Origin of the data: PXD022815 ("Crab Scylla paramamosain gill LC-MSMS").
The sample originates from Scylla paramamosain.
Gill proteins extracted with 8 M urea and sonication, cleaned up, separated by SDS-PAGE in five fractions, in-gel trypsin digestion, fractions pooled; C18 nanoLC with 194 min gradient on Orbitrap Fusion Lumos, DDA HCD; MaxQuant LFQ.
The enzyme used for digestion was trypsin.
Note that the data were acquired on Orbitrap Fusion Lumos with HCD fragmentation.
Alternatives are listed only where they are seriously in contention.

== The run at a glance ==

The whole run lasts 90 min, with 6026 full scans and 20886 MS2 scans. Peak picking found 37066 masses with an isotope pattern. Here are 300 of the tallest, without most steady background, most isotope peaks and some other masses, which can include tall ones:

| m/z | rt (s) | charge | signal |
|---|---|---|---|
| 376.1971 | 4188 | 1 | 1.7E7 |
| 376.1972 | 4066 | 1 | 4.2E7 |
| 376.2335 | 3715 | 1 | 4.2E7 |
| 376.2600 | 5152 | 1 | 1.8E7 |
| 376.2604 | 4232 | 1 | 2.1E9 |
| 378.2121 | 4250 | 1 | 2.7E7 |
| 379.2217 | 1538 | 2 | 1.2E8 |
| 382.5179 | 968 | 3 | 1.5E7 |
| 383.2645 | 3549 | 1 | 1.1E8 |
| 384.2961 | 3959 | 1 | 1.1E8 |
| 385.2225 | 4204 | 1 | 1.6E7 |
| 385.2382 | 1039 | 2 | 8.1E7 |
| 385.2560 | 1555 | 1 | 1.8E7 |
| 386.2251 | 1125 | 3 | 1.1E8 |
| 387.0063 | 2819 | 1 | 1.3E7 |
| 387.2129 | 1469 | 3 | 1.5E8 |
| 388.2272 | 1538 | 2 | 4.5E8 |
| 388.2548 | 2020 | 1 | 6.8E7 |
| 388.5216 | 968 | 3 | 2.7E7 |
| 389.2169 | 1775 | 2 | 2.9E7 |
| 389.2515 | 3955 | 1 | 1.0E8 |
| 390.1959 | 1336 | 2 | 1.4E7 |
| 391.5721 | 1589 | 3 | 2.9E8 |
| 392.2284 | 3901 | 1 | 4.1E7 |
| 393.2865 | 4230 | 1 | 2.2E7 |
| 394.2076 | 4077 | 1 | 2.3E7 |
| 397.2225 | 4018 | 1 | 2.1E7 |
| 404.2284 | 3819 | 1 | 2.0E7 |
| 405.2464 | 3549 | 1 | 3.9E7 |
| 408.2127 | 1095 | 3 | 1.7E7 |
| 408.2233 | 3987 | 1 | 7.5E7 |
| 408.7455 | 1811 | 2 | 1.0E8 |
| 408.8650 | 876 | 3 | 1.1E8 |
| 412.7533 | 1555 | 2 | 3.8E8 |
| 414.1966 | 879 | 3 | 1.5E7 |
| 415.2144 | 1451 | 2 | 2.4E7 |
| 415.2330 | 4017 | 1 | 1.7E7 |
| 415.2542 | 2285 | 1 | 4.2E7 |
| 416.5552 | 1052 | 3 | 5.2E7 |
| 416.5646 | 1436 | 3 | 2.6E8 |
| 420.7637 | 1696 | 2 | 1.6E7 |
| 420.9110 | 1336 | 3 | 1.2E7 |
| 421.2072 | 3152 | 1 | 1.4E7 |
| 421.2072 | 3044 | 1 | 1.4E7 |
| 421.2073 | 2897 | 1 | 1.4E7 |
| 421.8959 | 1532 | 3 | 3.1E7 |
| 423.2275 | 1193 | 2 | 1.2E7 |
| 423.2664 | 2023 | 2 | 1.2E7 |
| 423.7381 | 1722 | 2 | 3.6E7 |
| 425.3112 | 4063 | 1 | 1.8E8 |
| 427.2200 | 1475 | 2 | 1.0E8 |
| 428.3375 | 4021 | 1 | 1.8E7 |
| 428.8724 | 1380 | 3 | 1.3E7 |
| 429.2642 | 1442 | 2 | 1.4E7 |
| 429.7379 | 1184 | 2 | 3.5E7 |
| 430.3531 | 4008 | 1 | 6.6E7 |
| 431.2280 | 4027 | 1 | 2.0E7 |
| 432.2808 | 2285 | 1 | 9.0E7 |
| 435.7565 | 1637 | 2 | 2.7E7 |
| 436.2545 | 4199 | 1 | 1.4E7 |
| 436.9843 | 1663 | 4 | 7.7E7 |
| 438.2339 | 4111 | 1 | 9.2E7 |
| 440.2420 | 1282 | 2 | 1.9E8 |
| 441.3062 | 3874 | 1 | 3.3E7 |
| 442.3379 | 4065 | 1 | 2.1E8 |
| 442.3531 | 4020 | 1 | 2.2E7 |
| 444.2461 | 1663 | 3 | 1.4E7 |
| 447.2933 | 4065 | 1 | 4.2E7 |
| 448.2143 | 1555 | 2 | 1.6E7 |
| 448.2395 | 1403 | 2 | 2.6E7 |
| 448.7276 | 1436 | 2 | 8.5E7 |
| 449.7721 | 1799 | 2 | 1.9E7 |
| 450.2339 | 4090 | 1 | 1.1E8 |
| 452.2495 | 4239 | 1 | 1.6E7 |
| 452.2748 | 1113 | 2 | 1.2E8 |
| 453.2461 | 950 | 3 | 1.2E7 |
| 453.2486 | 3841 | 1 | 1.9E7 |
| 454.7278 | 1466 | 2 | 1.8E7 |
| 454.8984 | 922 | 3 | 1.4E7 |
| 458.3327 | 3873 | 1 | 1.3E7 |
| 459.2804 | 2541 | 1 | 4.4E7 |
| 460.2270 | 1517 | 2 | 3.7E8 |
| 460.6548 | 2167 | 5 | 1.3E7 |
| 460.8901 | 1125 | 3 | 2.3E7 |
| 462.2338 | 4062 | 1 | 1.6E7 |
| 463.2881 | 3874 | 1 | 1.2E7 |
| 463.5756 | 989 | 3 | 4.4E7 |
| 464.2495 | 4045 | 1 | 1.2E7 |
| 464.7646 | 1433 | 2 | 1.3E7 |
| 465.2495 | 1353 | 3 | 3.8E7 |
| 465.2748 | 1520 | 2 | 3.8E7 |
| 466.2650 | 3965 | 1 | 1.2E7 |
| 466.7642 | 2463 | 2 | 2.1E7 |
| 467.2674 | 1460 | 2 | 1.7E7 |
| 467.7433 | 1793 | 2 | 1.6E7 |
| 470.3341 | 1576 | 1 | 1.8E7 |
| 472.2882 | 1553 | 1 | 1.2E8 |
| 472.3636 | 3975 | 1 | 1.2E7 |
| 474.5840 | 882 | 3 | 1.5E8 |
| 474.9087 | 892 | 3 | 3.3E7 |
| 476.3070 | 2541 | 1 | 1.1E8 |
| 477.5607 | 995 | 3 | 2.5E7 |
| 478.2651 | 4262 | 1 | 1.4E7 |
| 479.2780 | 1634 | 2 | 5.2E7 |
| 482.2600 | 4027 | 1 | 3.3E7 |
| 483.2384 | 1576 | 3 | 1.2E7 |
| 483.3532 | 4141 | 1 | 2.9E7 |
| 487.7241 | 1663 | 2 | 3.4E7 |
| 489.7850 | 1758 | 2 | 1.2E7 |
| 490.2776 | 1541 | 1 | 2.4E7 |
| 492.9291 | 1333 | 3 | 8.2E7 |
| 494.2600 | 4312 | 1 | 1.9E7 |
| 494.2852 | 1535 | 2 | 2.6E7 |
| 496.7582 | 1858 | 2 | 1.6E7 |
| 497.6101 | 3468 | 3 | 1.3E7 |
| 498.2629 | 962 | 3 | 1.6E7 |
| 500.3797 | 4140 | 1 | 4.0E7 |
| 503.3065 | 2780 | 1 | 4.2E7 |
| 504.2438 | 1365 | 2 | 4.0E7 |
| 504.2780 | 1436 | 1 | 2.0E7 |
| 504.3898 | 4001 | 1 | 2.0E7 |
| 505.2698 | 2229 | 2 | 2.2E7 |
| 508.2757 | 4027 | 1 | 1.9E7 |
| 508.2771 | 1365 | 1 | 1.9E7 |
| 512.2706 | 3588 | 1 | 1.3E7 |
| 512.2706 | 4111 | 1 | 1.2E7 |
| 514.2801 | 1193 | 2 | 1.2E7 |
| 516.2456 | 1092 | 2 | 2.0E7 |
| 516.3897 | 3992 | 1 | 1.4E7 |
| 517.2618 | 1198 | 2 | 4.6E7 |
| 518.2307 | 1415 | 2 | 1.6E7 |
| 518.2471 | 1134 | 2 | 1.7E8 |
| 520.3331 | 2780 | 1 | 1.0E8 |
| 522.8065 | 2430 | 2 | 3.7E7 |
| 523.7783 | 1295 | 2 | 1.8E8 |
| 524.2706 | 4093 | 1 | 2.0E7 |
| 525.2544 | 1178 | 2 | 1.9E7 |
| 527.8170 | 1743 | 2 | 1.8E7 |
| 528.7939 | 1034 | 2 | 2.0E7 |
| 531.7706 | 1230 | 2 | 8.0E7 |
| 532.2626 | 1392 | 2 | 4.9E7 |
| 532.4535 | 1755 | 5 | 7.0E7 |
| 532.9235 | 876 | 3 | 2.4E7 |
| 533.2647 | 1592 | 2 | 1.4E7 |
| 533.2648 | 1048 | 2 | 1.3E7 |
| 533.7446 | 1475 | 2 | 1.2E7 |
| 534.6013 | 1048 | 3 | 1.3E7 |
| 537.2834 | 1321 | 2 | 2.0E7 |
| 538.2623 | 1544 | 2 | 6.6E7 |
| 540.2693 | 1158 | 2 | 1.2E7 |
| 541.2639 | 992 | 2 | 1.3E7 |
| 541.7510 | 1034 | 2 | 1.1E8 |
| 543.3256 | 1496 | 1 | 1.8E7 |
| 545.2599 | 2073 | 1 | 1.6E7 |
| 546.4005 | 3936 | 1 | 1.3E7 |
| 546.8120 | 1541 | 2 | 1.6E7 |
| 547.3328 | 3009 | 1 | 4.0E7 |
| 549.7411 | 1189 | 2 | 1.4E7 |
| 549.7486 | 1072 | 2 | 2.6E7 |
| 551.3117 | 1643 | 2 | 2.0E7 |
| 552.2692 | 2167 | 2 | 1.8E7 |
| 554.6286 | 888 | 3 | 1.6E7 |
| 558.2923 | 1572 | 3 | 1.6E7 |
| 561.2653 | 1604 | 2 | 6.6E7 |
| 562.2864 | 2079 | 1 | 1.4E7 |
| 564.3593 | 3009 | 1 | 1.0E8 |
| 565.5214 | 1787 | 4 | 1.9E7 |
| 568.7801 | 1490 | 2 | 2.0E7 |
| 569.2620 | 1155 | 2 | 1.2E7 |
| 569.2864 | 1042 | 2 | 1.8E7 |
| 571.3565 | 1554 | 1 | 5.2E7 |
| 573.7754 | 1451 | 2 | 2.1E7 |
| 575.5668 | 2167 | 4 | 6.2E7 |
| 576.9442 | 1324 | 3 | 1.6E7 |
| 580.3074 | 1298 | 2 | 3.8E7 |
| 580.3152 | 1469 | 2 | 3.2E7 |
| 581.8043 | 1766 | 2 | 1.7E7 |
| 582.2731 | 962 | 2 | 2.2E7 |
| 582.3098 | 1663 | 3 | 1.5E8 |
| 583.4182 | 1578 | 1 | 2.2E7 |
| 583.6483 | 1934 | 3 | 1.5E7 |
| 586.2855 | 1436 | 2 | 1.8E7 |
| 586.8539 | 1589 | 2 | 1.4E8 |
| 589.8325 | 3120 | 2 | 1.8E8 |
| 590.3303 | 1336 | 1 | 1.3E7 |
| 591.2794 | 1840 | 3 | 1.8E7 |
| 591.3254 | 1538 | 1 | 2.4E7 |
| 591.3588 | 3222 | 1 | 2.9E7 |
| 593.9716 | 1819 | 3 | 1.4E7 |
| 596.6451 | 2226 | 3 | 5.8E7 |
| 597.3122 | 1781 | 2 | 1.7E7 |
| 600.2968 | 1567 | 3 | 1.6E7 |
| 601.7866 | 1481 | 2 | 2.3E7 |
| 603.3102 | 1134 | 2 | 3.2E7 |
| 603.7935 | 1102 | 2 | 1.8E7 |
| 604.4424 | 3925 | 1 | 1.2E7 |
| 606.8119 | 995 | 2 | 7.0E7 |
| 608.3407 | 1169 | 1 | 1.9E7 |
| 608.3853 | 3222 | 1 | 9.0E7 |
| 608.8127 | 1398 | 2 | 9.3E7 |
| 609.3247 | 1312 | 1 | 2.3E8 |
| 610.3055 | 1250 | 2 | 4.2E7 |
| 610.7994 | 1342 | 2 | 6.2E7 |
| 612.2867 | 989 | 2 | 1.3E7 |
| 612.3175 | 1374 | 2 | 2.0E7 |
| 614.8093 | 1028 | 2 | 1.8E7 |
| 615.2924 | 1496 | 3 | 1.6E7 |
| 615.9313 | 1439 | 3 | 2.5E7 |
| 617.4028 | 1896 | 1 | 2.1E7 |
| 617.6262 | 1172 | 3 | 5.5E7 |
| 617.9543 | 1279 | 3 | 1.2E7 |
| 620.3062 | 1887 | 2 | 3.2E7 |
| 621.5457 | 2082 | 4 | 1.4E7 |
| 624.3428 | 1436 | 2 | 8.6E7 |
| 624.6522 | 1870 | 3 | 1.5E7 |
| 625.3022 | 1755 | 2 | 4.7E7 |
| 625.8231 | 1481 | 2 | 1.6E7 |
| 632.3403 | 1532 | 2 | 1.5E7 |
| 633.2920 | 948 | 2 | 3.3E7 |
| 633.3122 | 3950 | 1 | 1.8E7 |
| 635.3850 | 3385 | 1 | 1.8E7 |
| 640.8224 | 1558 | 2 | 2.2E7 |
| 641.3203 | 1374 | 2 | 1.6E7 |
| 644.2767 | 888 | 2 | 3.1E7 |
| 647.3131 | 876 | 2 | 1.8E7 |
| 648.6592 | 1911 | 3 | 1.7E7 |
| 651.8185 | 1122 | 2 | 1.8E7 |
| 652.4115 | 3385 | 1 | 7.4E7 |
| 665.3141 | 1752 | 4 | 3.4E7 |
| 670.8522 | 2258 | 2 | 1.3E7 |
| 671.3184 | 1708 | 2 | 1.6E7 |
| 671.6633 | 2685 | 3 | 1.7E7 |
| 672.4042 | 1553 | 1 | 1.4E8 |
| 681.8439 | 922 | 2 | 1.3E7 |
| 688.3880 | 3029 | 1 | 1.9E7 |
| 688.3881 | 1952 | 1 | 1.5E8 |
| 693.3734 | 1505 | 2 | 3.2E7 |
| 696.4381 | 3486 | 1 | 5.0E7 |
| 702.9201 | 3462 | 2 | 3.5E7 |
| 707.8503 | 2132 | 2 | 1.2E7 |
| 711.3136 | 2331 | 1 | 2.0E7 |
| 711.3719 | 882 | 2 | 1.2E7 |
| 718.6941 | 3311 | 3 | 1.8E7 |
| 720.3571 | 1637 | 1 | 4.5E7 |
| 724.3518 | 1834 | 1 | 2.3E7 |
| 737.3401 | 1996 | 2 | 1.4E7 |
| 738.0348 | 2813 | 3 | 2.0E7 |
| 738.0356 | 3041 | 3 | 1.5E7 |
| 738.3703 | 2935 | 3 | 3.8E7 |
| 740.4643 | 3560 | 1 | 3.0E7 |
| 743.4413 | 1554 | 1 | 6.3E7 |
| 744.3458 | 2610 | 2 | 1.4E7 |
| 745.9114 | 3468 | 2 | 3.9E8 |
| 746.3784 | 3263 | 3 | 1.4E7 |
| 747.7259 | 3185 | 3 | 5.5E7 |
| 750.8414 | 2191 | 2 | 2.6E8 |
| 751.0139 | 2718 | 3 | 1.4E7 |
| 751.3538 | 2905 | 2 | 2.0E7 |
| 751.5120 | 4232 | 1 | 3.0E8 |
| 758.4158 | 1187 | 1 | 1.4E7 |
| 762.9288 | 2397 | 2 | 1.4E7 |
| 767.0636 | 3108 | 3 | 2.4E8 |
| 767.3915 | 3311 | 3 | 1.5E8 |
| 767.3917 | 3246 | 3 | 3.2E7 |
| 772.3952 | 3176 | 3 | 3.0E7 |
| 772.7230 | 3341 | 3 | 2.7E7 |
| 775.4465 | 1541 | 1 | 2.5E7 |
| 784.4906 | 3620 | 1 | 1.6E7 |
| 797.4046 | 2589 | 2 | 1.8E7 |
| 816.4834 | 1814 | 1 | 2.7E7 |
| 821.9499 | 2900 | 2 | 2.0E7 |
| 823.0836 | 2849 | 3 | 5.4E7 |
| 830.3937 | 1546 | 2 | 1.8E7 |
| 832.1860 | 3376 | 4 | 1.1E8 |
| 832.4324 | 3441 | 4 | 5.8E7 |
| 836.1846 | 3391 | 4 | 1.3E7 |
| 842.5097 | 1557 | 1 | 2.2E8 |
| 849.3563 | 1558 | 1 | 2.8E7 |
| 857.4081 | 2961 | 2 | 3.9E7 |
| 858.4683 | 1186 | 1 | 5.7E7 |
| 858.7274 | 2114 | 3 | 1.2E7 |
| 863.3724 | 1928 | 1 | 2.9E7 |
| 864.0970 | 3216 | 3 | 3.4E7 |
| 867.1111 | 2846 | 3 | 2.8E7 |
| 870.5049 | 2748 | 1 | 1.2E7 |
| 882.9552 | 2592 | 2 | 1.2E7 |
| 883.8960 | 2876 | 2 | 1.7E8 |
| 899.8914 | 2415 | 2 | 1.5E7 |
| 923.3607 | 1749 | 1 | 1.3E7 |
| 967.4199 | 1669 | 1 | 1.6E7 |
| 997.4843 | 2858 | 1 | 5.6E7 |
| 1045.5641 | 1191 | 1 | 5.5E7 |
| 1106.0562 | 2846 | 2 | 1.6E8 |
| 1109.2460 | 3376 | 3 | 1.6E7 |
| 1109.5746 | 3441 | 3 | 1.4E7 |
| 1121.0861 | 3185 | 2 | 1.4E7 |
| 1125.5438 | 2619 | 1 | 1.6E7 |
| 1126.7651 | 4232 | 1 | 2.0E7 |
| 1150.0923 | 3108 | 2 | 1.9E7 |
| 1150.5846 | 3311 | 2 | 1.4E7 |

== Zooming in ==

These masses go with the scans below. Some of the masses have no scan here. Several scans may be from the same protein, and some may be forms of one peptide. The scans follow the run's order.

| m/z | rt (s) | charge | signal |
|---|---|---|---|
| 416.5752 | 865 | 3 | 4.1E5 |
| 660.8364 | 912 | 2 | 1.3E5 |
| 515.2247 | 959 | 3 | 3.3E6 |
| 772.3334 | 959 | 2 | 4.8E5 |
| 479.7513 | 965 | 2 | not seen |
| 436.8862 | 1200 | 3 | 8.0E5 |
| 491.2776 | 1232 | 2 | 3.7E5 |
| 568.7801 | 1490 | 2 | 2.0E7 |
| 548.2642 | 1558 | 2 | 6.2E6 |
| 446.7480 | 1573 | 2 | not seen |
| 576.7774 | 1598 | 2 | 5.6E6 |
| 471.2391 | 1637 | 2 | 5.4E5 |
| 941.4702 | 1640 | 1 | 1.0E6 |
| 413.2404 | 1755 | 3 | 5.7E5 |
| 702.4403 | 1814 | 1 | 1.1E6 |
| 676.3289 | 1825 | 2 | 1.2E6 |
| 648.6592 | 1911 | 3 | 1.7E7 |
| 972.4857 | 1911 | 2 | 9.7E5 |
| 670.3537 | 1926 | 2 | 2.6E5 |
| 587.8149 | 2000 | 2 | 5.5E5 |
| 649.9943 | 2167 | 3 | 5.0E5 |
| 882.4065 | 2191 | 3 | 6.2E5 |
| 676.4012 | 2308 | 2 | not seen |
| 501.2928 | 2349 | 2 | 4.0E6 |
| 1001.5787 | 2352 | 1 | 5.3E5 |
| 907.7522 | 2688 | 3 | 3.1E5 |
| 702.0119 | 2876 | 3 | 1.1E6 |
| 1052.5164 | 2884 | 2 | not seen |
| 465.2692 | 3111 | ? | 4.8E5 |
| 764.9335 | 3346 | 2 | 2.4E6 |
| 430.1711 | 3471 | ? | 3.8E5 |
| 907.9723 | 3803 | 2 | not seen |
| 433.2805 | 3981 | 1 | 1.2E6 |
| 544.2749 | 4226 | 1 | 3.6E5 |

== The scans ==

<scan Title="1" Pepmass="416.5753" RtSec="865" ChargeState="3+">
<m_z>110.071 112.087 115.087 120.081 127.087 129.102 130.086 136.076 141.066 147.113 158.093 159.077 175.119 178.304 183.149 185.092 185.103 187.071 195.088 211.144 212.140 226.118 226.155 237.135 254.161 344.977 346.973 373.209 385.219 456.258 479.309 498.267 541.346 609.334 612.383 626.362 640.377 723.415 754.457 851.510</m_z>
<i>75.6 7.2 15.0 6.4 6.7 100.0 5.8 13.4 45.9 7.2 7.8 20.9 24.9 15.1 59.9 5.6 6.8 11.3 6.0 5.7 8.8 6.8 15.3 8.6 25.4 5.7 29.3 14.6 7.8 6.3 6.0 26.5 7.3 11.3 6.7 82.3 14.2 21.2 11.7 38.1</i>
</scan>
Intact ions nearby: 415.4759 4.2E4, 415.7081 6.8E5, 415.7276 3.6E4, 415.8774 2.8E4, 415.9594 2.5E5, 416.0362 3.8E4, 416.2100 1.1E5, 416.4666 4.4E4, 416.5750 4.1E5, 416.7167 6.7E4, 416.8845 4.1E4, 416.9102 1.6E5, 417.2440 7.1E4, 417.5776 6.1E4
Best match: ADPIPKPRPEK (confident, 99%)
Peak labels:
- 112.09: imm R-NH3
- 129.10: y1-H2O
- 130.09: y1-NH3
- 147.11: y1
- 159.08: a2
- 187.07: b2
- 373.21: y3
- 479.31: int. PKPR
- 609.33: y5-NH3
- 626.36: y5
- 754.46: y6
- 851.51: y7

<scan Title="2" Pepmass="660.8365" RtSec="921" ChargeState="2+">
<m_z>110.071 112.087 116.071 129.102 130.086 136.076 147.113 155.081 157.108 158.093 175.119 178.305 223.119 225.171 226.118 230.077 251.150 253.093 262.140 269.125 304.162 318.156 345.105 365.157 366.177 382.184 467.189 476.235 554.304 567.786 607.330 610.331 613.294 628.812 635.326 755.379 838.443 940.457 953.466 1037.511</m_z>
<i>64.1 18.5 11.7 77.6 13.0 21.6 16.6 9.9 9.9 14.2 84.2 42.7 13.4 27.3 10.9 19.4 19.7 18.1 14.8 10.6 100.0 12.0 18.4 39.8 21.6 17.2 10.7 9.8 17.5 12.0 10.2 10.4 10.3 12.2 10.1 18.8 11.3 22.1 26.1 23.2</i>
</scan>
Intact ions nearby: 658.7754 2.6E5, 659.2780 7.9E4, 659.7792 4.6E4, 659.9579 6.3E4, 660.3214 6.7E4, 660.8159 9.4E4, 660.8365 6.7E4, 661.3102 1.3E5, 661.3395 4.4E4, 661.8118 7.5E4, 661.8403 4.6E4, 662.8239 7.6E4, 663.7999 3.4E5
Best match: VSPPGQGGSPPGQR (fairly confident, 90%)
Peak labels:
- 112.09: imm R-NH3
- 157.11: y1-H2O
- 158.09: y1-NH3
- 175.12: y1
- 554.30: y5
- 567.79: y12++
- 755.38: y8
- 940.46: y10
- 1037.51: y11

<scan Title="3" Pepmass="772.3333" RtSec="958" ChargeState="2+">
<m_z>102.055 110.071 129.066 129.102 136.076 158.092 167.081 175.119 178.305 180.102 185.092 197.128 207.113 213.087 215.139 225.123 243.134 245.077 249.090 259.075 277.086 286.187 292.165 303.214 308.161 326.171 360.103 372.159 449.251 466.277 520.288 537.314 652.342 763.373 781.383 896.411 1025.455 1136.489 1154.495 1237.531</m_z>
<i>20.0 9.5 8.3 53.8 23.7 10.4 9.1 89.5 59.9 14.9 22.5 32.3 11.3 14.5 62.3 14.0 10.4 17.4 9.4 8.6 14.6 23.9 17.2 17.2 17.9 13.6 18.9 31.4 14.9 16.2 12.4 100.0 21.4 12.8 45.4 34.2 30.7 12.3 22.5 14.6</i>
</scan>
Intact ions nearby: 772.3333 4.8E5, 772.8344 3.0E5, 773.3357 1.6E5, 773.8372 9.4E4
Best match: ELM(+15.99)EEDEDAYKR (confident, 99%)
Peak labels:
- 102.06: a1
- 136.08: imm Y
- 158.09: y1-NH3
- 175.12: y1
- 215.14: a2
- 225.12: b2-H2O
- 243.13: b2
- 245.08: int. ED
- 249.09: int. M(+15.99)E-CO
- 259.08: int. M(+15.99)E-H2O
- 277.09: int. M(+15.99)E
- 286.19: y2-NH3
- 292.17: int. YK
- 303.21: y2
- 326.17: b3-CH4SO
- 360.10: int. DED
- 372.16: b3-H2O
- 449.25: y3-NH3
- 466.28: y3
- 520.29: y4-NH3
- 537.31: y4
- 652.34: y5
- 763.37: y6-H2O
- 781.38: y6
- 896.41: y7
- 1025.46: y8
- 1136.49: y9-H2O
- 1154.50: y9
- 1237.53: y10-CH4SO

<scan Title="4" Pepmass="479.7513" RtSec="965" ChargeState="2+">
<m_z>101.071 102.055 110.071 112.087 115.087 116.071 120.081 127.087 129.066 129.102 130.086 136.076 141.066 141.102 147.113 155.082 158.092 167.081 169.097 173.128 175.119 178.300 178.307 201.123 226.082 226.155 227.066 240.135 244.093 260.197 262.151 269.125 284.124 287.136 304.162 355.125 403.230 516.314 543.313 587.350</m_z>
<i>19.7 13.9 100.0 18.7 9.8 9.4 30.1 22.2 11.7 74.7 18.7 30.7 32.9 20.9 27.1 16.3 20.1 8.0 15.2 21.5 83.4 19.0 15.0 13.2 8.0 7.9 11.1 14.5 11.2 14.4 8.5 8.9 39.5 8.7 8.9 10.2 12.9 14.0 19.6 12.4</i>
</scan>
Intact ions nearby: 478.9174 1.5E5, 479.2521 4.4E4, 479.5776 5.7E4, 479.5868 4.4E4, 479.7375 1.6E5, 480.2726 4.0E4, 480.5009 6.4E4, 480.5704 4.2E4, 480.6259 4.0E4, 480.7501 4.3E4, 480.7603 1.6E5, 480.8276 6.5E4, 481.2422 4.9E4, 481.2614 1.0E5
Best match: QDQALVER (confident, 99%)
Peak labels:
- 101.07: a1
- 102.06: imm E
- 112.09: imm R-NH3
- 158.09: y1-NH3
- 175.12: y1
- 226.08: b2-H2O
- 227.07: b2-NH3
- 244.09: b2
- 287.14: y2-NH3
- 304.16: y2
- 355.13: b3-NH3
- 403.23: y3
- 516.31: y4
- 587.35: y5

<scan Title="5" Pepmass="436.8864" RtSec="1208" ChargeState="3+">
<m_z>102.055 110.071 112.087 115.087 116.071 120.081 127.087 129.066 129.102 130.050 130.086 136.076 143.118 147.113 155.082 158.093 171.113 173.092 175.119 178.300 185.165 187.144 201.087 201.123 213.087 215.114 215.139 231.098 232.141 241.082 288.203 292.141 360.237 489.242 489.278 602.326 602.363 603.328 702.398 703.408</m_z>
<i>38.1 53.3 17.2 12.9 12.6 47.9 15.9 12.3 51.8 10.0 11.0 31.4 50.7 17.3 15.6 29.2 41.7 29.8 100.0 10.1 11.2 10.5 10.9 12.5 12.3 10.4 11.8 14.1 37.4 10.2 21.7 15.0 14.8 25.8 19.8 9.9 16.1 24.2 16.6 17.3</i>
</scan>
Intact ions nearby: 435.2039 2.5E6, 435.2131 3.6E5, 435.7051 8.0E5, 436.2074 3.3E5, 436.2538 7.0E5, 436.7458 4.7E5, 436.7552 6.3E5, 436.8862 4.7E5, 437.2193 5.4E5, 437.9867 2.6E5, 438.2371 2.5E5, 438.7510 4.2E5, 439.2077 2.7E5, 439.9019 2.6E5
Best match: AEEEFTIEKGR (confident, 98%)
Peak labels:
- 102.06: imm E
- 112.09: imm R-NH3
- 120.08: imm F
- 158.09: y1-NH3
- 173.09: a2
- 175.12: y1
- 201.09: b2
- 215.11: y2-NH3
- 232.14: y2
- 360.24: y3
- 489.28: y4
- 602.36: y5
- 703.41: y6

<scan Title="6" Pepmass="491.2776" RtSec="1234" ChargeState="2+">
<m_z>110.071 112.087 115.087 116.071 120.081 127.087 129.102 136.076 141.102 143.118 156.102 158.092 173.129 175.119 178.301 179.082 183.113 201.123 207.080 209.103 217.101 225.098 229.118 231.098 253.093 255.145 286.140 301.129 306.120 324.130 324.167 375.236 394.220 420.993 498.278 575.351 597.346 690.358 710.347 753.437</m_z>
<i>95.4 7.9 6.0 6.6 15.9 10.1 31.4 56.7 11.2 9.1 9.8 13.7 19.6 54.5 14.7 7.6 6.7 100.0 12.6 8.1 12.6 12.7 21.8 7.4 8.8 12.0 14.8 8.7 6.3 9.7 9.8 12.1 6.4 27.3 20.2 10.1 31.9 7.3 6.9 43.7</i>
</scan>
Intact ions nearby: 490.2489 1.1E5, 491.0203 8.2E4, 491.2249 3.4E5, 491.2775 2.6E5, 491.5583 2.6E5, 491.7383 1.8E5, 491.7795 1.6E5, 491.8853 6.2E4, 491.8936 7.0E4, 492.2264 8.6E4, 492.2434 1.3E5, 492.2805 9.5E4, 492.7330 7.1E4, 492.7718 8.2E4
Best match: DIGVVSHVR (confident, 99%)
Peak labels:
- 110.07: imm H
- 112.09: imm R-NH3
- 158.09: y1-NH3
- 175.12: y1
- 201.12: a2
- 225.10: int. SH
- 229.12: b2
- 286.14: b3
- 324.17: int. VSH
- 394.22: y3-NH3
- 498.28: y4
- 597.35: y5
- 690.36: b7-H2O
- 753.44: y7

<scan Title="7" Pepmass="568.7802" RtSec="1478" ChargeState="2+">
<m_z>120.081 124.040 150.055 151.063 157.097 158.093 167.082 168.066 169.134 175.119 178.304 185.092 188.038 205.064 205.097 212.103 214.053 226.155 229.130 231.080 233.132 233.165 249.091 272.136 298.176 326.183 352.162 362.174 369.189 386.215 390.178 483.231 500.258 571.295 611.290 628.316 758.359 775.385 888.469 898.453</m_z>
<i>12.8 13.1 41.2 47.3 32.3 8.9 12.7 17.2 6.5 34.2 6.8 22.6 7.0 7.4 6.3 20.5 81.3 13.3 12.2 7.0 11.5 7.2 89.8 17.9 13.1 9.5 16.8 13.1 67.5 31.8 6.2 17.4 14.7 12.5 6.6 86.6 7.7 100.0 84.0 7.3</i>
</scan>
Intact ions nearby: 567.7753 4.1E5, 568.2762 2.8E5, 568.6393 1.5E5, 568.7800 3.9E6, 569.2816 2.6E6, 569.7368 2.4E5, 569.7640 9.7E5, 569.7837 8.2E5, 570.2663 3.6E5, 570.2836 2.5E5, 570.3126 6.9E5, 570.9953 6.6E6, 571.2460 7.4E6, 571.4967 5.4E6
Best match: TM(+15.99)LFGANPNR (confident, 99%)
Peak labels:
- 120.08: imm F
- 158.09: y1-NH3
- 175.12: y1
- 185.09: b2-CH4SO
- 205.10: int. FG
- 212.10: int. NP
- 231.08: b2-H2O
- 249.09: b2
- 272.14: y2-NH3
- 298.18: b3-CH4SO
- 362.17: b3
- 369.19: y3-NH3
- 386.22: y3
- 390.18: int. FGAN
- 483.23: y4-NH3
- 500.26: y4
- 571.30: y5
- 611.29: y6-NH3
- 628.32: y6
- 758.36: y7-NH3
- 775.39: y7
- 888.47: y8

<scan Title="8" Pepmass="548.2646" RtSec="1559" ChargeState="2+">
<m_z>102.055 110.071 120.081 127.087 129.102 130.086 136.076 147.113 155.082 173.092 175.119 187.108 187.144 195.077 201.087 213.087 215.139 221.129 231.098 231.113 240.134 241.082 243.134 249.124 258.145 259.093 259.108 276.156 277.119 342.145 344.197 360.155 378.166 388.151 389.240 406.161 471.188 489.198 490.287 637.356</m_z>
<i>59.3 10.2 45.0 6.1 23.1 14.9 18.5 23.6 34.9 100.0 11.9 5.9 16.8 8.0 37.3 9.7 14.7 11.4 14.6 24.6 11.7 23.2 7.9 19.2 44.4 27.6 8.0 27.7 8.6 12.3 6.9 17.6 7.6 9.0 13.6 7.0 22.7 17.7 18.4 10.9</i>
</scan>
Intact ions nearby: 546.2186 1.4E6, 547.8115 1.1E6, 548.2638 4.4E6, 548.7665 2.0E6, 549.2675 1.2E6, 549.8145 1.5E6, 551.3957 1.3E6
Compared with scan 5, this peptide measures about 213.12 Da lighter. Shared peaks include that scan's b2. Shifted by that mass: that scan's y3 to 147.11 (y1 here), y4 to 276.16 (y2 here), y5 to 389.24 (y3 here), y6 to 490.29 (y4 here).
Best match: AEEEFTIEK (confident, 99%)
Peak labels:
- 102.06: imm E
- 120.08: imm F
- 129.10: y1-H2O
- 130.09: y1-NH3
- 147.11: y1
- 173.09: a2
- 187.14: int. TI-CO
- 201.09: b2
- 215.14: int. TI
- 221.13: int. FT-CO
- 231.10: int. EE-CO
- 231.11: int. FT-H2O
- 241.08: int. EE-H2O
- 243.13: int. IE
- 249.12: int. FT
- 258.15: y2-H2O
- 259.09: int. EE
- 259.11: int. EF-H2O
- 276.16: y2
- 277.12: int. EF
- 360.16: int. EFT-H2O
- 378.17: int. EFT
- 388.15: int. EEF-H2O
- 389.24: y3
- 406.16: int. EEF
- 490.29: y4
- 637.36: y5

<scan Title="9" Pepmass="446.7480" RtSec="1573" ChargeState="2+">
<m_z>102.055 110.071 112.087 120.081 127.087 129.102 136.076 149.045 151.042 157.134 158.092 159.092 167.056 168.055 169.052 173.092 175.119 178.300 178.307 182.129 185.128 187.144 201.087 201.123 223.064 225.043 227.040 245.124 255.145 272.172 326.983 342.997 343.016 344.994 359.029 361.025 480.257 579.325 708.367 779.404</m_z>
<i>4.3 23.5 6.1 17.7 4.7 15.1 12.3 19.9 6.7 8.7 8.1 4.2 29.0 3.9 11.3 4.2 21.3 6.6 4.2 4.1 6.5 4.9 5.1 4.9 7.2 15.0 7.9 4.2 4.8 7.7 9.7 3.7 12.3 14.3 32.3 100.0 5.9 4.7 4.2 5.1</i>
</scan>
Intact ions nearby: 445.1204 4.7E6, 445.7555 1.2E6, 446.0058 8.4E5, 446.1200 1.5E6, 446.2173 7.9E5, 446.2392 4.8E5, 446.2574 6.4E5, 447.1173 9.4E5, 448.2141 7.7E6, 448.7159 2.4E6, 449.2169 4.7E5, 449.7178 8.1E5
Best match: IAEVFASR (confident, 98%)
Peak labels:
- 102.06: imm E
- 112.09: imm R-NH3
- 120.08: imm F
- 157.13: a2
- 158.09: y1-NH3
- 175.12: y1
- 185.13: b2
- 245.12: y2-NH3
- 480.26: y4
- 579.33: y5
- 708.37: y6
- 779.40: y7

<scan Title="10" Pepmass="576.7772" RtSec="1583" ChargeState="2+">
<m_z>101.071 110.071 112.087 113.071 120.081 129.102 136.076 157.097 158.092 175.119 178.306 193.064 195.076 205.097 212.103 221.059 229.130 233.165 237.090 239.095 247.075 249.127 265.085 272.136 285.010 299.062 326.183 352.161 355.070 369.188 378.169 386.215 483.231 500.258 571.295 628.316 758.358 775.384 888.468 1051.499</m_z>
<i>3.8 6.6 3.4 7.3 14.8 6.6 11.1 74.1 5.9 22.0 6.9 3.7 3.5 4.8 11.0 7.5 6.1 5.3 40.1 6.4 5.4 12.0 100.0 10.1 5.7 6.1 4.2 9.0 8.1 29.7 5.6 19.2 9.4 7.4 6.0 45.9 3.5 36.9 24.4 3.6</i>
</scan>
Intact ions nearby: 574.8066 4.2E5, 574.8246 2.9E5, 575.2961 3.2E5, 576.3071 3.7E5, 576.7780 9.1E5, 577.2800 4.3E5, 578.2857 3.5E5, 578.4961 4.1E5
Compared with scan 7, this peptide measures about 15.99 Da heavier. Shared peaks include that scan's y1, y3, y4, y5, y6, y7 and y8. Moved by the same mass: scan 7's b2 to 265.09, b3 to 378.17.
Best match: TM(+31.99)LFGANPNR (fairly confident, 90%)
Peak labels:
- 112.09: imm R-NH3
- 120.08: imm F
- 158.09: y1-NH3
- 175.12: y1
- 205.10: int. FG
- 212.10: int. NP
- 237.09: a2
- 247.08: b2-H2O
- 265.09: b2
- 272.14: y2-NH3
- 369.19: y3-NH3
- 378.17: b3
- 386.22: y3
- 483.23: y4-NH3
- 500.26: y4
- 571.30: y5
- 628.32: y6
- 758.36: y7-NH3
- 775.38: y7
- 888.47: y8
- 1051.50: y9

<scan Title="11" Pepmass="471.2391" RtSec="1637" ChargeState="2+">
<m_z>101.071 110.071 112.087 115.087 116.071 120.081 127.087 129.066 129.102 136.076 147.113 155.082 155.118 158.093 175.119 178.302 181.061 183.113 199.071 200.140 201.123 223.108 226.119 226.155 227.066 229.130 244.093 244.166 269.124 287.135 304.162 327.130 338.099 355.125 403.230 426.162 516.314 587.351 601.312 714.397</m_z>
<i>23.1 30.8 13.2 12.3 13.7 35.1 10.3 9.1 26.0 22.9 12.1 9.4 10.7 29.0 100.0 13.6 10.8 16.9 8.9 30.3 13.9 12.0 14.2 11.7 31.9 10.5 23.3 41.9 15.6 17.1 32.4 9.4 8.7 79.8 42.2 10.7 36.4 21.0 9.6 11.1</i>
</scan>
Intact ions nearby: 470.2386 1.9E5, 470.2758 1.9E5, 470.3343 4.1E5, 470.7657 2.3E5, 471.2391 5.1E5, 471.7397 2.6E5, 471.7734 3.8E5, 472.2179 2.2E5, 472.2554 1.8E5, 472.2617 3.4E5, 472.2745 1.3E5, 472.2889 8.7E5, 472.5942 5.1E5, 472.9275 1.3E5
Relative to scan 4, the neutral mass is about 17.02 Da lighter. Recurring here: that scan's y1, y2, y3, y4 and y5. Moved by the same mass: scan 4's b2 to 227.07.
Best match: (-17.03)-QDQALVER (confident, 99%)
Peak labels:
- 101.07: imm Q
- 112.09: imm R-NH3
- 158.09: y1-NH3
- 175.12: y1
- 199.07: a2
- 227.07: b2
- 244.09: int. DQ
- 287.14: y2-NH3
- 304.16: y2
- 327.13: a3
- 338.10: b3-NH3
- 355.13: b3
- 403.23: y3
- 426.16: b4
- 516.31: y4
- 587.35: y5

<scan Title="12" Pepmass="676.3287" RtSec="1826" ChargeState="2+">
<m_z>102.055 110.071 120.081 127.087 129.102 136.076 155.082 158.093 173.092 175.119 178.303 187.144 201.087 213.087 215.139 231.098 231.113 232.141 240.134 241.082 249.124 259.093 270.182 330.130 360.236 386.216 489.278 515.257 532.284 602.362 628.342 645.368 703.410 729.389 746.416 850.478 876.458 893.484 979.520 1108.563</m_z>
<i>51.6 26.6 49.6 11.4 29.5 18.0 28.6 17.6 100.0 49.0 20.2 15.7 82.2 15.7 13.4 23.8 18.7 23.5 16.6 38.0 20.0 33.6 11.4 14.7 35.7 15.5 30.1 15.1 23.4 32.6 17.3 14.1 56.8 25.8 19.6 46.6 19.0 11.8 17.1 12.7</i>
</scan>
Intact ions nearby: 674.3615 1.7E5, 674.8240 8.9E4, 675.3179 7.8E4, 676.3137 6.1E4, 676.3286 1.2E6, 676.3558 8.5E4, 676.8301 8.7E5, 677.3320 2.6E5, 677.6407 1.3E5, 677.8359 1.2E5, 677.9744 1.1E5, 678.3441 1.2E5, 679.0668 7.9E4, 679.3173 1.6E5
Compared with scan 5, this peptide measures about 43.01 Da heavier. The peaks in common include scan 5's y1, y2, y3, y4, y5 and y6.
Best match: (+43.01)-AEEEFTIEKGR (tentative, 60%); AEEEFTIEK(+43.01)GR (doubtful, 10%)
Same sequence; the site is what is uncertain.
Peak labels for the first candidate:
- 102.06: imm E
- 120.08: imm F
- 158.09: y1-NH3
- 175.12: y1
- 232.14: y2
- 360.24: y3
- 489.28: y4
- 602.36: y5
- 703.41: y6
- 850.48: y7
- 979.52: y8
- 1108.56: y9

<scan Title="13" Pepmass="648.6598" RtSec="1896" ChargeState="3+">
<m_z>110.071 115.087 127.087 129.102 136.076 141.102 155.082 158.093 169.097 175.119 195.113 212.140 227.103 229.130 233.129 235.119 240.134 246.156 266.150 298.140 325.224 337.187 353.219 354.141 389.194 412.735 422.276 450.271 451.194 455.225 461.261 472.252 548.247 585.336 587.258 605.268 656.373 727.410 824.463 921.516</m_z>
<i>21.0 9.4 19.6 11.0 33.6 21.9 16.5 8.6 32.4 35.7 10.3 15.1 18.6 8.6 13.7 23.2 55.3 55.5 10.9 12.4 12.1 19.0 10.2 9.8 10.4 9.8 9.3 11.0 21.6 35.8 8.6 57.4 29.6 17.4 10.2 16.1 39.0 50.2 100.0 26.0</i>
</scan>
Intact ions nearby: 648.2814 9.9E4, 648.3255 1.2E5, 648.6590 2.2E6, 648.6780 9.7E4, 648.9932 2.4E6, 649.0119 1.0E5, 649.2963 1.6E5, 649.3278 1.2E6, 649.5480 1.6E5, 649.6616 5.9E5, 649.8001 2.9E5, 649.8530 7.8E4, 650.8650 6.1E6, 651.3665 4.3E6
Best match: GPPHTDPYSAPPAALPEAR (confident, 99%)
Peak labels:
- 110.07: imm H
- 127.09: a2
- 136.08: imm Y
- 141.10: int. AP-CO
- 155.08: b2
- 158.09: y1-NH3
- 169.10: int. AP
- 175.12: y1
- 195.11: int. PP
- 227.10: int. PE
- 229.13: y2-NH3
- 235.12: int. PH
- 240.13: int. PAA
- 246.16: y2
- 266.15: int. APP
- 298.14: int. PEA
- 337.19: int. APPA
- 353.22: int. PAAL
- 354.14: int. HTD
- 389.19: b4
- 412.74: y8++
- 450.27: int. PPAAL
- 451.19: int. PHTD
- 455.23: y4-NH3
- 461.26: y9++
- 472.25: y4
- 548.25: int. PPHTD
- 585.34: y5
- 587.26: b6-H2O
- 605.27: b6
- 656.37: y6
- 727.41: y7
- 824.46: y8
- 921.52: y9

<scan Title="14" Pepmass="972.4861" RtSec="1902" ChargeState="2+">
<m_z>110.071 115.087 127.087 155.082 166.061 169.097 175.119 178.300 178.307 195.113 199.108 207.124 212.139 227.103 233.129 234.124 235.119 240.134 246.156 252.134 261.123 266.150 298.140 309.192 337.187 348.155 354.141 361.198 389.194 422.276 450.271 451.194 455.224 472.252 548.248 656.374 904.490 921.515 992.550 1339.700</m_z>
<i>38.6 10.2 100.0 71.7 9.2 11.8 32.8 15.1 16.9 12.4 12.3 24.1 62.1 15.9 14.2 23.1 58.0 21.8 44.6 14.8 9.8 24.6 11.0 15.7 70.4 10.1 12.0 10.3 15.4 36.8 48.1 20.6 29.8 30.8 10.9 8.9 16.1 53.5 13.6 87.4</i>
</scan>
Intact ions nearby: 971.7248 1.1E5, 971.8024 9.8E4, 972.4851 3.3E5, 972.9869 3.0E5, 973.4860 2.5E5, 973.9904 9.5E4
Same neutral mass as scan 13, at another charge and at about the same time. Recurring here: that scan's b2, b4, y1, y2, y4, y6 and y9.
Best match: GPPHTDPYSAPPAALPEAR (confident, 99%)
Peak labels:
- 110.07: imm H
- 127.09: a2
- 155.08: b2
- 169.10: int. AP
- 175.12: y1
- 195.11: int. PP
- 199.11: int. PE-CO
- 207.12: int. PH-CO
- 227.10: int. PE
- 233.13: int. PY-CO
- 234.12: b3-H2O
- 235.12: int. PH
- 240.13: int. PAA
- 246.16: y2
- 252.13: b3
- 261.12: int. PY
- 266.15: int. APP
- 298.14: int. PEA
- 337.19: int. APPA
- 348.16: int. PYS
- 354.14: int. HTD
- 361.20: a4
- 389.19: b4
- 450.27: int. PPAAL
- 451.19: int. PHTD
- 455.22: y4-NH3
- 472.25: y4
- 548.25: int. PPHTD
- 656.37: y6
- 904.49: y9-NH3
- 921.52: y9
- 992.55: y10
- 1339.70: y13

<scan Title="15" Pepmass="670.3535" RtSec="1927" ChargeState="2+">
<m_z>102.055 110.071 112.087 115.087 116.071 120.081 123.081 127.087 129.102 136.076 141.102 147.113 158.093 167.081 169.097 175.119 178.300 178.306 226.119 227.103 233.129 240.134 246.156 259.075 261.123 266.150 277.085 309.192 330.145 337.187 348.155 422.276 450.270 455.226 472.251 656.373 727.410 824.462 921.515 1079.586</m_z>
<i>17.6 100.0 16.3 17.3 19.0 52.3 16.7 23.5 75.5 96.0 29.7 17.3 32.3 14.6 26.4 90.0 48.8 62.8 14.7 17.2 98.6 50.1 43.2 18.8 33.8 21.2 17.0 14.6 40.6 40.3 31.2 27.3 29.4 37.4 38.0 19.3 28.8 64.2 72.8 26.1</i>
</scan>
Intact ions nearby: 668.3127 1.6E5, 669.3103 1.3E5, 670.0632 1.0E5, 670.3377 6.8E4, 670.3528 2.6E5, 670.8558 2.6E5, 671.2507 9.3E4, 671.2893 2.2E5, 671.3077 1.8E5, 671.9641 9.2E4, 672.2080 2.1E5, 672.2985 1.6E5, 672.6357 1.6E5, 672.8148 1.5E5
Compared with scan 13, the neutral mass is about 604.27 Da lighter. The peaks in common include scan 13's y1, y2, y4, y6, y7, y8 and y9.
Best match: PYSAPPAALPEAR (confident, 99%)
Peak labels:
- 102.06: imm E
- 112.09: imm R-NH3
- 136.08: imm Y
- 141.10: int. AP-CO
- 158.09: y1-NH3
- 169.10: int. AP
- 175.12: y1
- 227.10: int. PE
- 233.13: a2
- 240.13: int. PAA
- 246.16: y2
- 261.12: b2
- 266.15: int. APP
- 330.15: b3-H2O
- 337.19: int. APPA
- 348.16: b3
- 450.27: int. PPAAL
- 455.23: y4-NH3
- 472.25: y4
- 656.37: y6
- 727.41: y7
- 824.46: y8
- 921.52: y9
- 1079.59: y11

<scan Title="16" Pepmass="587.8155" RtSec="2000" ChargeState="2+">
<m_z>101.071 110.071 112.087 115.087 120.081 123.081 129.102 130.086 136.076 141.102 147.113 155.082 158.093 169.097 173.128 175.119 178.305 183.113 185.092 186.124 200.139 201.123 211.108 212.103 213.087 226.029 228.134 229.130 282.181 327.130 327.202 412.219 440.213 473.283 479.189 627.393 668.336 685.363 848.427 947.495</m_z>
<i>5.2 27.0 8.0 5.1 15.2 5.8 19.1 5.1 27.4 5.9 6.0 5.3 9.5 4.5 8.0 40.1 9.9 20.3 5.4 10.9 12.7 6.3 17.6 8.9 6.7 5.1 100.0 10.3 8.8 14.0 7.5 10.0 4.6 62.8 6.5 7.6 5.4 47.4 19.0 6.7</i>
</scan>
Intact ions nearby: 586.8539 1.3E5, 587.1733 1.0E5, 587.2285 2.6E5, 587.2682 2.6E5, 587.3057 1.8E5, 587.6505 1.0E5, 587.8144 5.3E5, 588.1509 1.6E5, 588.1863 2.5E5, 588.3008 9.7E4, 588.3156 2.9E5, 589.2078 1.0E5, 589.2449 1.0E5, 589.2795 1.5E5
Best match: LNVYPDGGIAR (fairly confident, 95%)
Peak labels:
- 112.09: imm R-NH3
- 136.08: imm Y
- 158.09: y1-NH3
- 175.12: y1
- 185.09: int. PD-CO
- 200.14: a2
- 211.11: b2-NH3
- 213.09: int. PD
- 228.13: b2
- 229.13: y2-NH3
- 327.13: int. PDGG
- 327.20: b3
- 440.21: int. PDGGI
- 473.28: y5
- 668.34: y7-NH3
- 685.36: y7
- 848.43: y8
- 947.50: y9

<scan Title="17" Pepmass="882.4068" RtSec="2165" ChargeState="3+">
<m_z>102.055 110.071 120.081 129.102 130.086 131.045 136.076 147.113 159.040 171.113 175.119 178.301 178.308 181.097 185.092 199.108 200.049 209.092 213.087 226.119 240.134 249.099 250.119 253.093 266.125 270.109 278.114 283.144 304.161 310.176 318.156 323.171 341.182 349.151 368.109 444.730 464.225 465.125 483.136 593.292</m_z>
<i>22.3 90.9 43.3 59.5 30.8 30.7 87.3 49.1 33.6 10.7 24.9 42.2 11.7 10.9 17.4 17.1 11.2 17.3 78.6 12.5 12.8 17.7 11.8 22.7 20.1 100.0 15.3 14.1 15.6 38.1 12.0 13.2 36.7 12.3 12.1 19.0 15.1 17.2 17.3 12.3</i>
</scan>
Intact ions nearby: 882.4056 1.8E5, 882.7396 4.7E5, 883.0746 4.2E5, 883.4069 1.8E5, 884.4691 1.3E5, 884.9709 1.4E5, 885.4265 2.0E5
Best match: unidentified

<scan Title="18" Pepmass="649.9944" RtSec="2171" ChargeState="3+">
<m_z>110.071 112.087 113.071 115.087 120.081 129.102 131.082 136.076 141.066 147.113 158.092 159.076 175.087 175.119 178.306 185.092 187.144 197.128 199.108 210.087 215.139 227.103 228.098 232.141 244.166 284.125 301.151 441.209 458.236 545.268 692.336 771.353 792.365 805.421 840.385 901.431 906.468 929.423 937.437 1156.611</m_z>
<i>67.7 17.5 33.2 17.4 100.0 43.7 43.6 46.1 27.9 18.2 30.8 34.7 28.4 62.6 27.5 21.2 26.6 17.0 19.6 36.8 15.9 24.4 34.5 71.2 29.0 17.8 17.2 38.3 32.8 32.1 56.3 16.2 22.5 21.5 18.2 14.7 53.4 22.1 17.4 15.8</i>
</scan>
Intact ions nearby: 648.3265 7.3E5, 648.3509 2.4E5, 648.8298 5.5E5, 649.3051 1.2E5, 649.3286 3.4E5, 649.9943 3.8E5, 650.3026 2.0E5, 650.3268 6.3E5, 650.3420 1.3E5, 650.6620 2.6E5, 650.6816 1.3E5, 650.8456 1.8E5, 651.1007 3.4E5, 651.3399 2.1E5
Best match: GTSAGFDRHITIFSPEGR (confident, 99%)
Peak labels:
- 110.07: imm H
- 112.09: imm R-NH3
- 120.08: imm F
- 131.08: a2
- 141.07: b2-H2O
- 158.09: y1-NH3
- 159.08: b2
- 175.12: y1
- 185.09: int. SP
- 187.14: int. IT-CO
- 197.13: int. IT-H2O
- 199.11: int. PE-CO
- 215.14: int. IT
- 227.10: int. PE
- 228.10: b3-H2O
- 232.14: y2
- 284.13: int. PEG
- 441.21: y4-NH3
- 458.24: y4
- 545.27: y5
- 692.34: y6
- 792.37: b8
- 805.42: y7
- 901.43: a9
- 906.47: y8
- 929.42: b9
- 1156.61: y10

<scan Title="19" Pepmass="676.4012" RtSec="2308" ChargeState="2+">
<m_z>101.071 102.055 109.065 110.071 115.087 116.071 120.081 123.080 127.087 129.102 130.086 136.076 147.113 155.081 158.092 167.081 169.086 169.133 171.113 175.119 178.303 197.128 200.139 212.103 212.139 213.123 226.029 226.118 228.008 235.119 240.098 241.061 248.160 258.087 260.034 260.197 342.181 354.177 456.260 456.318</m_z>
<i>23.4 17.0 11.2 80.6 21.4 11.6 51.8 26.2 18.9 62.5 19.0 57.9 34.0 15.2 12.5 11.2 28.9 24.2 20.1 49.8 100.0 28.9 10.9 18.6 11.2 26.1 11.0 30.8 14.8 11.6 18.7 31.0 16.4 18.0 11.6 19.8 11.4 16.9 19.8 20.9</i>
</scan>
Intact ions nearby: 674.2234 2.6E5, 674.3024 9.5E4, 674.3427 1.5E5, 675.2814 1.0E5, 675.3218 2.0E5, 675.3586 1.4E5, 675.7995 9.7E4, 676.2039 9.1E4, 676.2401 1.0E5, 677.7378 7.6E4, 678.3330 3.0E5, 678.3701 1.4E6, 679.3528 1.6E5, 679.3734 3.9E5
Best match: TPQQVLAGTPVIK (tentative, 45%)
Peak labels:
- 101.07: imm Q
- 129.10: y1-H2O
- 130.09: y1-NH3
- 147.11: y1
- 171.11: a2
- 260.20: y2
- 456.32: y4

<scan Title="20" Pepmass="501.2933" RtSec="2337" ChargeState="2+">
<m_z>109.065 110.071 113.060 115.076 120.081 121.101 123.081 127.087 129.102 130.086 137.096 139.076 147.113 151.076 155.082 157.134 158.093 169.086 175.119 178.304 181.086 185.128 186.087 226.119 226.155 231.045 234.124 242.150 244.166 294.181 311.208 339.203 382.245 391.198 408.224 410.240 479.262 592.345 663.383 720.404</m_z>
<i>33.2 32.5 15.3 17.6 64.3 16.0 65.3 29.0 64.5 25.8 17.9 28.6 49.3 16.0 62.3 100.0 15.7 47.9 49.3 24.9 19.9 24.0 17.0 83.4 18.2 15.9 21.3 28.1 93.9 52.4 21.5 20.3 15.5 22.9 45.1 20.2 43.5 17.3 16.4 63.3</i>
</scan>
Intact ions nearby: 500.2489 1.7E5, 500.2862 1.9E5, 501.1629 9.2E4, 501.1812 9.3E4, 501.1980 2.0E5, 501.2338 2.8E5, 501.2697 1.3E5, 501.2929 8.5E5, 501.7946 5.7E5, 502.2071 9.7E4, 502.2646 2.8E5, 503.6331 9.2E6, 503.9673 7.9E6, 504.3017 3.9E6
Best match: AIPGALANFK (confident, 99%)
Peak labels:
- 120.08: imm F
- 129.10: y1-H2O
- 130.09: y1-NH3
- 147.11: y1
- 157.13: a2
- 185.13: b2
- 226.12: int. PGA
- 242.15: int. GAL
- 294.18: y2
- 311.21: a4
- 339.20: b4
- 382.25: a5
- 391.20: y3-NH3
- 408.22: y3
- 410.24: b5
- 479.26: y4
- 592.35: y5
- 663.38: y6
- 720.40: y7

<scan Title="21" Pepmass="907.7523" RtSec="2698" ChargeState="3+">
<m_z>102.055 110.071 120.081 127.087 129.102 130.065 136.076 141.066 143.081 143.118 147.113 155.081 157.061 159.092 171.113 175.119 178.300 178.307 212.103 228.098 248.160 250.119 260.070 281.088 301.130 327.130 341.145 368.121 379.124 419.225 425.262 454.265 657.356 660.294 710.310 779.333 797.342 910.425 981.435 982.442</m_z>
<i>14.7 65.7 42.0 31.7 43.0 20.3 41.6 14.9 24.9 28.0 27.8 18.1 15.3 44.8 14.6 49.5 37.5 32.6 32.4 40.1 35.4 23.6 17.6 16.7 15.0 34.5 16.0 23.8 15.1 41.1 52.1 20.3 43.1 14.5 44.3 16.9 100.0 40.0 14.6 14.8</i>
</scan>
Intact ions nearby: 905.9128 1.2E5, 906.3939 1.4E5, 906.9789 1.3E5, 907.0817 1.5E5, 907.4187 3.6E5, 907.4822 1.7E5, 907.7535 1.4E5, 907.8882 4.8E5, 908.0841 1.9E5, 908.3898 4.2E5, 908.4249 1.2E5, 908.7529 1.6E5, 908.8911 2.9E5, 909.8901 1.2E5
Best match: unidentified

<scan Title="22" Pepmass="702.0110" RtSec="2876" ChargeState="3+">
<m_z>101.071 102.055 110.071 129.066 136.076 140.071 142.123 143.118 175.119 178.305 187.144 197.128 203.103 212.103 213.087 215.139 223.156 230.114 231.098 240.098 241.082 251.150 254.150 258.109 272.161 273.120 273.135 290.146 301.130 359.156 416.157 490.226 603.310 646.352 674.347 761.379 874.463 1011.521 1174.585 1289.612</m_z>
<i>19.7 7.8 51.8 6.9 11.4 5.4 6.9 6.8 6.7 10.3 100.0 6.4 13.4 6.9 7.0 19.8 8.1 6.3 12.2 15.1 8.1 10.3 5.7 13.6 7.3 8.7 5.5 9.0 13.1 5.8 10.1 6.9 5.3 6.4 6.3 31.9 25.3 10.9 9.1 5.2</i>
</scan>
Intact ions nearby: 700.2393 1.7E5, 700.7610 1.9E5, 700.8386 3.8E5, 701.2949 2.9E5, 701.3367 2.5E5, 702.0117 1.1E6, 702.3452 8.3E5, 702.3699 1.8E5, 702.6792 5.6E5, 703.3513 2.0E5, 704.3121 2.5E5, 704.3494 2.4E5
Best match: TLTEQEIDYHLSAIAERD (confident, 99%)
Peak labels:
- 101.07: imm Q
- 102.06: imm E
- 110.07: imm H
- 136.08: imm Y
- 187.14: a2
- 197.13: b2-H2O
- 203.10: int. TE-CO
- 213.09: int. TE-H2O
- 215.14: b2
- 223.16: int. HL-CO
- 230.11: int. EQ-CO
- 231.10: int. TE
- 240.10: int. EQ-H2O
- 251.15: int. HL
- 254.15: int. LSA-H2O
- 258.11: int. EQ
- 272.16: int. LSA
- 273.12: y2-NH3
- 273.14: int. YH-CO
- 290.15: y2
- 301.13: int. YH
- 359.16: int. TEQ
- 416.16: int. DYH
- 490.23: y4
- 603.31: y5
- 674.35: y6
- 761.38: y7
- 874.46: y8
- 1011.52: y9
- 1174.59: y10
- 1289.61: y11

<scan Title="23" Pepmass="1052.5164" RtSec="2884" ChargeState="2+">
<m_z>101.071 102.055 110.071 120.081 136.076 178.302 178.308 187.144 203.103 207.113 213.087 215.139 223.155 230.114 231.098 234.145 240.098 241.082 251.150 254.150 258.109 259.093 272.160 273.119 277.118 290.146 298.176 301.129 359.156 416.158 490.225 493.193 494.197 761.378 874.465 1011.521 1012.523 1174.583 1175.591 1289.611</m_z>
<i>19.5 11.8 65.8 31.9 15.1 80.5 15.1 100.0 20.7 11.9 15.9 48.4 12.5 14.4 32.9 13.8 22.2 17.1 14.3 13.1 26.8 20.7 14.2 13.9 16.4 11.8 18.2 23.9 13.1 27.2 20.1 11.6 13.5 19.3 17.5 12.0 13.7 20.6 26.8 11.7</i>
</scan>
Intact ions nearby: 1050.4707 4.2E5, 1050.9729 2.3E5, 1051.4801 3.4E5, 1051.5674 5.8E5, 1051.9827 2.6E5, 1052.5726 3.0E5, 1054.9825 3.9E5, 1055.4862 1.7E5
Same neutral mass as scan 22, at another charge and at about the same time. The peaks in common include scan 22's b2, y2, y4, y7, y8, y9, y10 and y11.
Best match: TLTEQEIDYHLSAIAERD (fairly confident, 90%)
Peak labels:
- 101.07: imm Q
- 102.06: imm E
- 110.07: imm H
- 136.08: imm Y
- 187.14: a2
- 203.10: int. TE-CO
- 213.09: int. TE-H2O
- 215.14: b2
- 223.16: int. HL-CO
- 230.11: int. EQ-CO
- 231.10: int. TE
- 240.10: int. EQ-H2O
- 251.15: int. HL
- 254.15: int. LSA-H2O
- 258.11: int. EQ
- 272.16: int. LSA
- 273.12: y2-NH3
- 290.15: y2
- 298.18: b3-H2O
- 301.13: int. YH
- 359.16: int. TEQ
- 416.16: int. DYH
- 490.23: y4
- 761.38: y7
- 874.47: y8
- 1011.52: y9
- 1012.52: y9 13C
- 1174.58: y10
- 1175.59: y10 13C
- 1289.61: y11

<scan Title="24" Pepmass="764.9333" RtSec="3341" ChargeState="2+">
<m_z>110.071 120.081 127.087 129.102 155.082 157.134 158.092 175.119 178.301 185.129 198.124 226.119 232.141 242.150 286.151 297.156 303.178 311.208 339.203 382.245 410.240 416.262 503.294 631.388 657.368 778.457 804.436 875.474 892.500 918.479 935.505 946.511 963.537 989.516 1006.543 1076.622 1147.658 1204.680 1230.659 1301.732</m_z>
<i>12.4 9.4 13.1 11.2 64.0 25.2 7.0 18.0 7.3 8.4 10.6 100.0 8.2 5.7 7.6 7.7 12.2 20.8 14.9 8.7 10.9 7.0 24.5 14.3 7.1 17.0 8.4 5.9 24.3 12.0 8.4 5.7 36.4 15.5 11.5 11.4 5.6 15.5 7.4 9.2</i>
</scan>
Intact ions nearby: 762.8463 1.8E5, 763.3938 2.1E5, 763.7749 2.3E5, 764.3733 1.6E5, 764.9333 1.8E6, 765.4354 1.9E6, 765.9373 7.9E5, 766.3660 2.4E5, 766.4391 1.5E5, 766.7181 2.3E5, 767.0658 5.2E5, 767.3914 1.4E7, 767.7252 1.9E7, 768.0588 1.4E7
Best match: unassigned

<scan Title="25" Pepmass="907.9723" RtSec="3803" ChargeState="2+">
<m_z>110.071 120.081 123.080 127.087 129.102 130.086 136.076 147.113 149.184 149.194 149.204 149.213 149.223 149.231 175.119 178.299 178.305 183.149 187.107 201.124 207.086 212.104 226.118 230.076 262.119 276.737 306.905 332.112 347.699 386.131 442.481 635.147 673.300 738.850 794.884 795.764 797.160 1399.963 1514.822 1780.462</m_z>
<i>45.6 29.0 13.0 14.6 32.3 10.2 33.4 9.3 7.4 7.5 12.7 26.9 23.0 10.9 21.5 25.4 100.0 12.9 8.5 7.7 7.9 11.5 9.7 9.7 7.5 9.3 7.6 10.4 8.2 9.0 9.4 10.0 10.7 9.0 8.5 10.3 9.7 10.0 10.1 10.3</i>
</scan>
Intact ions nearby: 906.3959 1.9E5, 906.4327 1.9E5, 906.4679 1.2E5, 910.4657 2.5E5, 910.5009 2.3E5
Best match: no confident match

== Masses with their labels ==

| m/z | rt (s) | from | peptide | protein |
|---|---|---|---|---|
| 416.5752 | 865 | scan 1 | ADPIPKPRPEK | Large ribosomal subunit protein uL18 (A0AAW0UGN9) |
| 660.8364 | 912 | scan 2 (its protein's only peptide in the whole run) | VSPPGQGGSPPGQR | Uncharacterized protein (A0AAW0SQ85) (rests on one peptide) |
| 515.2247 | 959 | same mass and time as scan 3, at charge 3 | ELM(+15.99)EEDEDAYKR | Large ribosomal subunit protein uL18 (A0AAW0UGN9) |
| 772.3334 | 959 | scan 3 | ELM(+15.99)EEDEDAYKR | Large ribosomal subunit protein uL18 (A0AAW0UGN9) |
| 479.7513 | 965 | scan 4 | QDQALVER | Uncharacterized protein (A0AAW0T7W8) |
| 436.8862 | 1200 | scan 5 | AEEEFTIEKGR | Uncharacterized protein (A0AAW0T7W8) |
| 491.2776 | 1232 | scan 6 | DIGVVSHVR | Allantoate amidinohydrolase (A0AAW0U817) |
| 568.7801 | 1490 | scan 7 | TM(+15.99)LFGANPNR | Uncharacterized protein (A0AAW0T7W8) |
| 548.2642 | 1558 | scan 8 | AEEEFTIEK | Uncharacterized protein (A0AAW0T7W8) |
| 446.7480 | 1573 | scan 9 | IAEVFASR | RCC1-like domain-containing protein (A0AAW0SMC0) |
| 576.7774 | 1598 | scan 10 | TM(+31.99)LFGANPNR | Uncharacterized protein (A0AAW0T7W8) |
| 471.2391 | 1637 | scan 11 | (-17.03)-QDQALVER | Uncharacterized protein (A0AAW0T7W8) |
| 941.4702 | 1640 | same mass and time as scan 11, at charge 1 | (-17.03)-QDQALVER | Uncharacterized protein (A0AAW0T7W8) |
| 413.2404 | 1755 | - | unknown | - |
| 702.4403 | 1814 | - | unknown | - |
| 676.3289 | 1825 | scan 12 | (+43.01)-AEEEFTIEKGR (uncertain) | Uncharacterized protein (A0AAW0T7W8), if the peptide is right |
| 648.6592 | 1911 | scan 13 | GPPHTDPYSAPPAALPEAR | C-type lectin domain-containing protein (A0AAW0TJV0) |
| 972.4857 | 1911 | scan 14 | GPPHTDPYSAPPAALPEAR | C-type lectin domain-containing protein (A0AAW0TJV0) |
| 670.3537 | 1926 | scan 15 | PYSAPPAALPEAR | C-type lectin domain-containing protein (A0AAW0TJV0) |
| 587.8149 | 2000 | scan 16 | LNVYPDGGIAR | Allantoate amidinohydrolase (A0AAW0U817) |
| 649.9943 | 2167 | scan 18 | GTSAGFDRHITIFSPEGR | Proteasome subunit alpha type (A0AAW0V037) |
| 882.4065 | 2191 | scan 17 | unknown | - |
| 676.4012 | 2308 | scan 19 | TPQQVLAGTPVIK (only a guess) | RCC1-like domain-containing protein (A0AAW0SMC0), if the peptide is right |
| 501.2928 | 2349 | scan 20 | AIPGALANFK | Uncharacterized protein (A0AAW0T7W8) |
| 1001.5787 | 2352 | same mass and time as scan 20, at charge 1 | AIPGALANFK | Uncharacterized protein (A0AAW0T7W8) |
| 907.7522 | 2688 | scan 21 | unknown | - |
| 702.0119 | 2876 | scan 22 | TLTEQEIDYHLSAIAERD | Proteasome subunit alpha type (A0AAW0V037) |
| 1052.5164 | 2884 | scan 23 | TLTEQEIDYHLSAIAERD | Proteasome subunit alpha type (A0AAW0V037) |
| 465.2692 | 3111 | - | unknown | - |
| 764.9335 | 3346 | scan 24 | unknown | - |
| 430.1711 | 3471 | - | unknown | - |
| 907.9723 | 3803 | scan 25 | unknown | - |
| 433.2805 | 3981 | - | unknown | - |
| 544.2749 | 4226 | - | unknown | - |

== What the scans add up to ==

- Scans 1 and 3: 2 peptides of Large ribosomal subunit protein uL18 (O3P69_003432, A0AAW0UGN9). These scans cover residues 210-221 and 249-259 of its 305 residues.
- Scans 4, 5, 7, 8, 10, 11 and 20: 5 peptides of Uncharacterized protein (O3P69_015884, A0AAW0T7W8). These scans cover residues 34-44, 139-156 and 214-223 of its 227 residues. Scan 12 may belong here too.
- Scans 6 and 16: 2 peptides of Allantoate amidinohydrolase (O3P69_005673, A0AAW0U817). These scans cover residues 187-197 and 356-364 of its 401 residues.
- Scans 13, 14 and 15: 2 peptides of C-type lectin domain-containing protein (O3P69_020088, A0AAW0TJV0). These scans cover residues 254-272 of its 327 residues.
- Scans 18, 22 and 23: 2 peptides of Proteasome subunit alpha type (O3P69_001836, A0AAW0V037). These scans cover residues 4-21 and 229-246 of its 246 residues.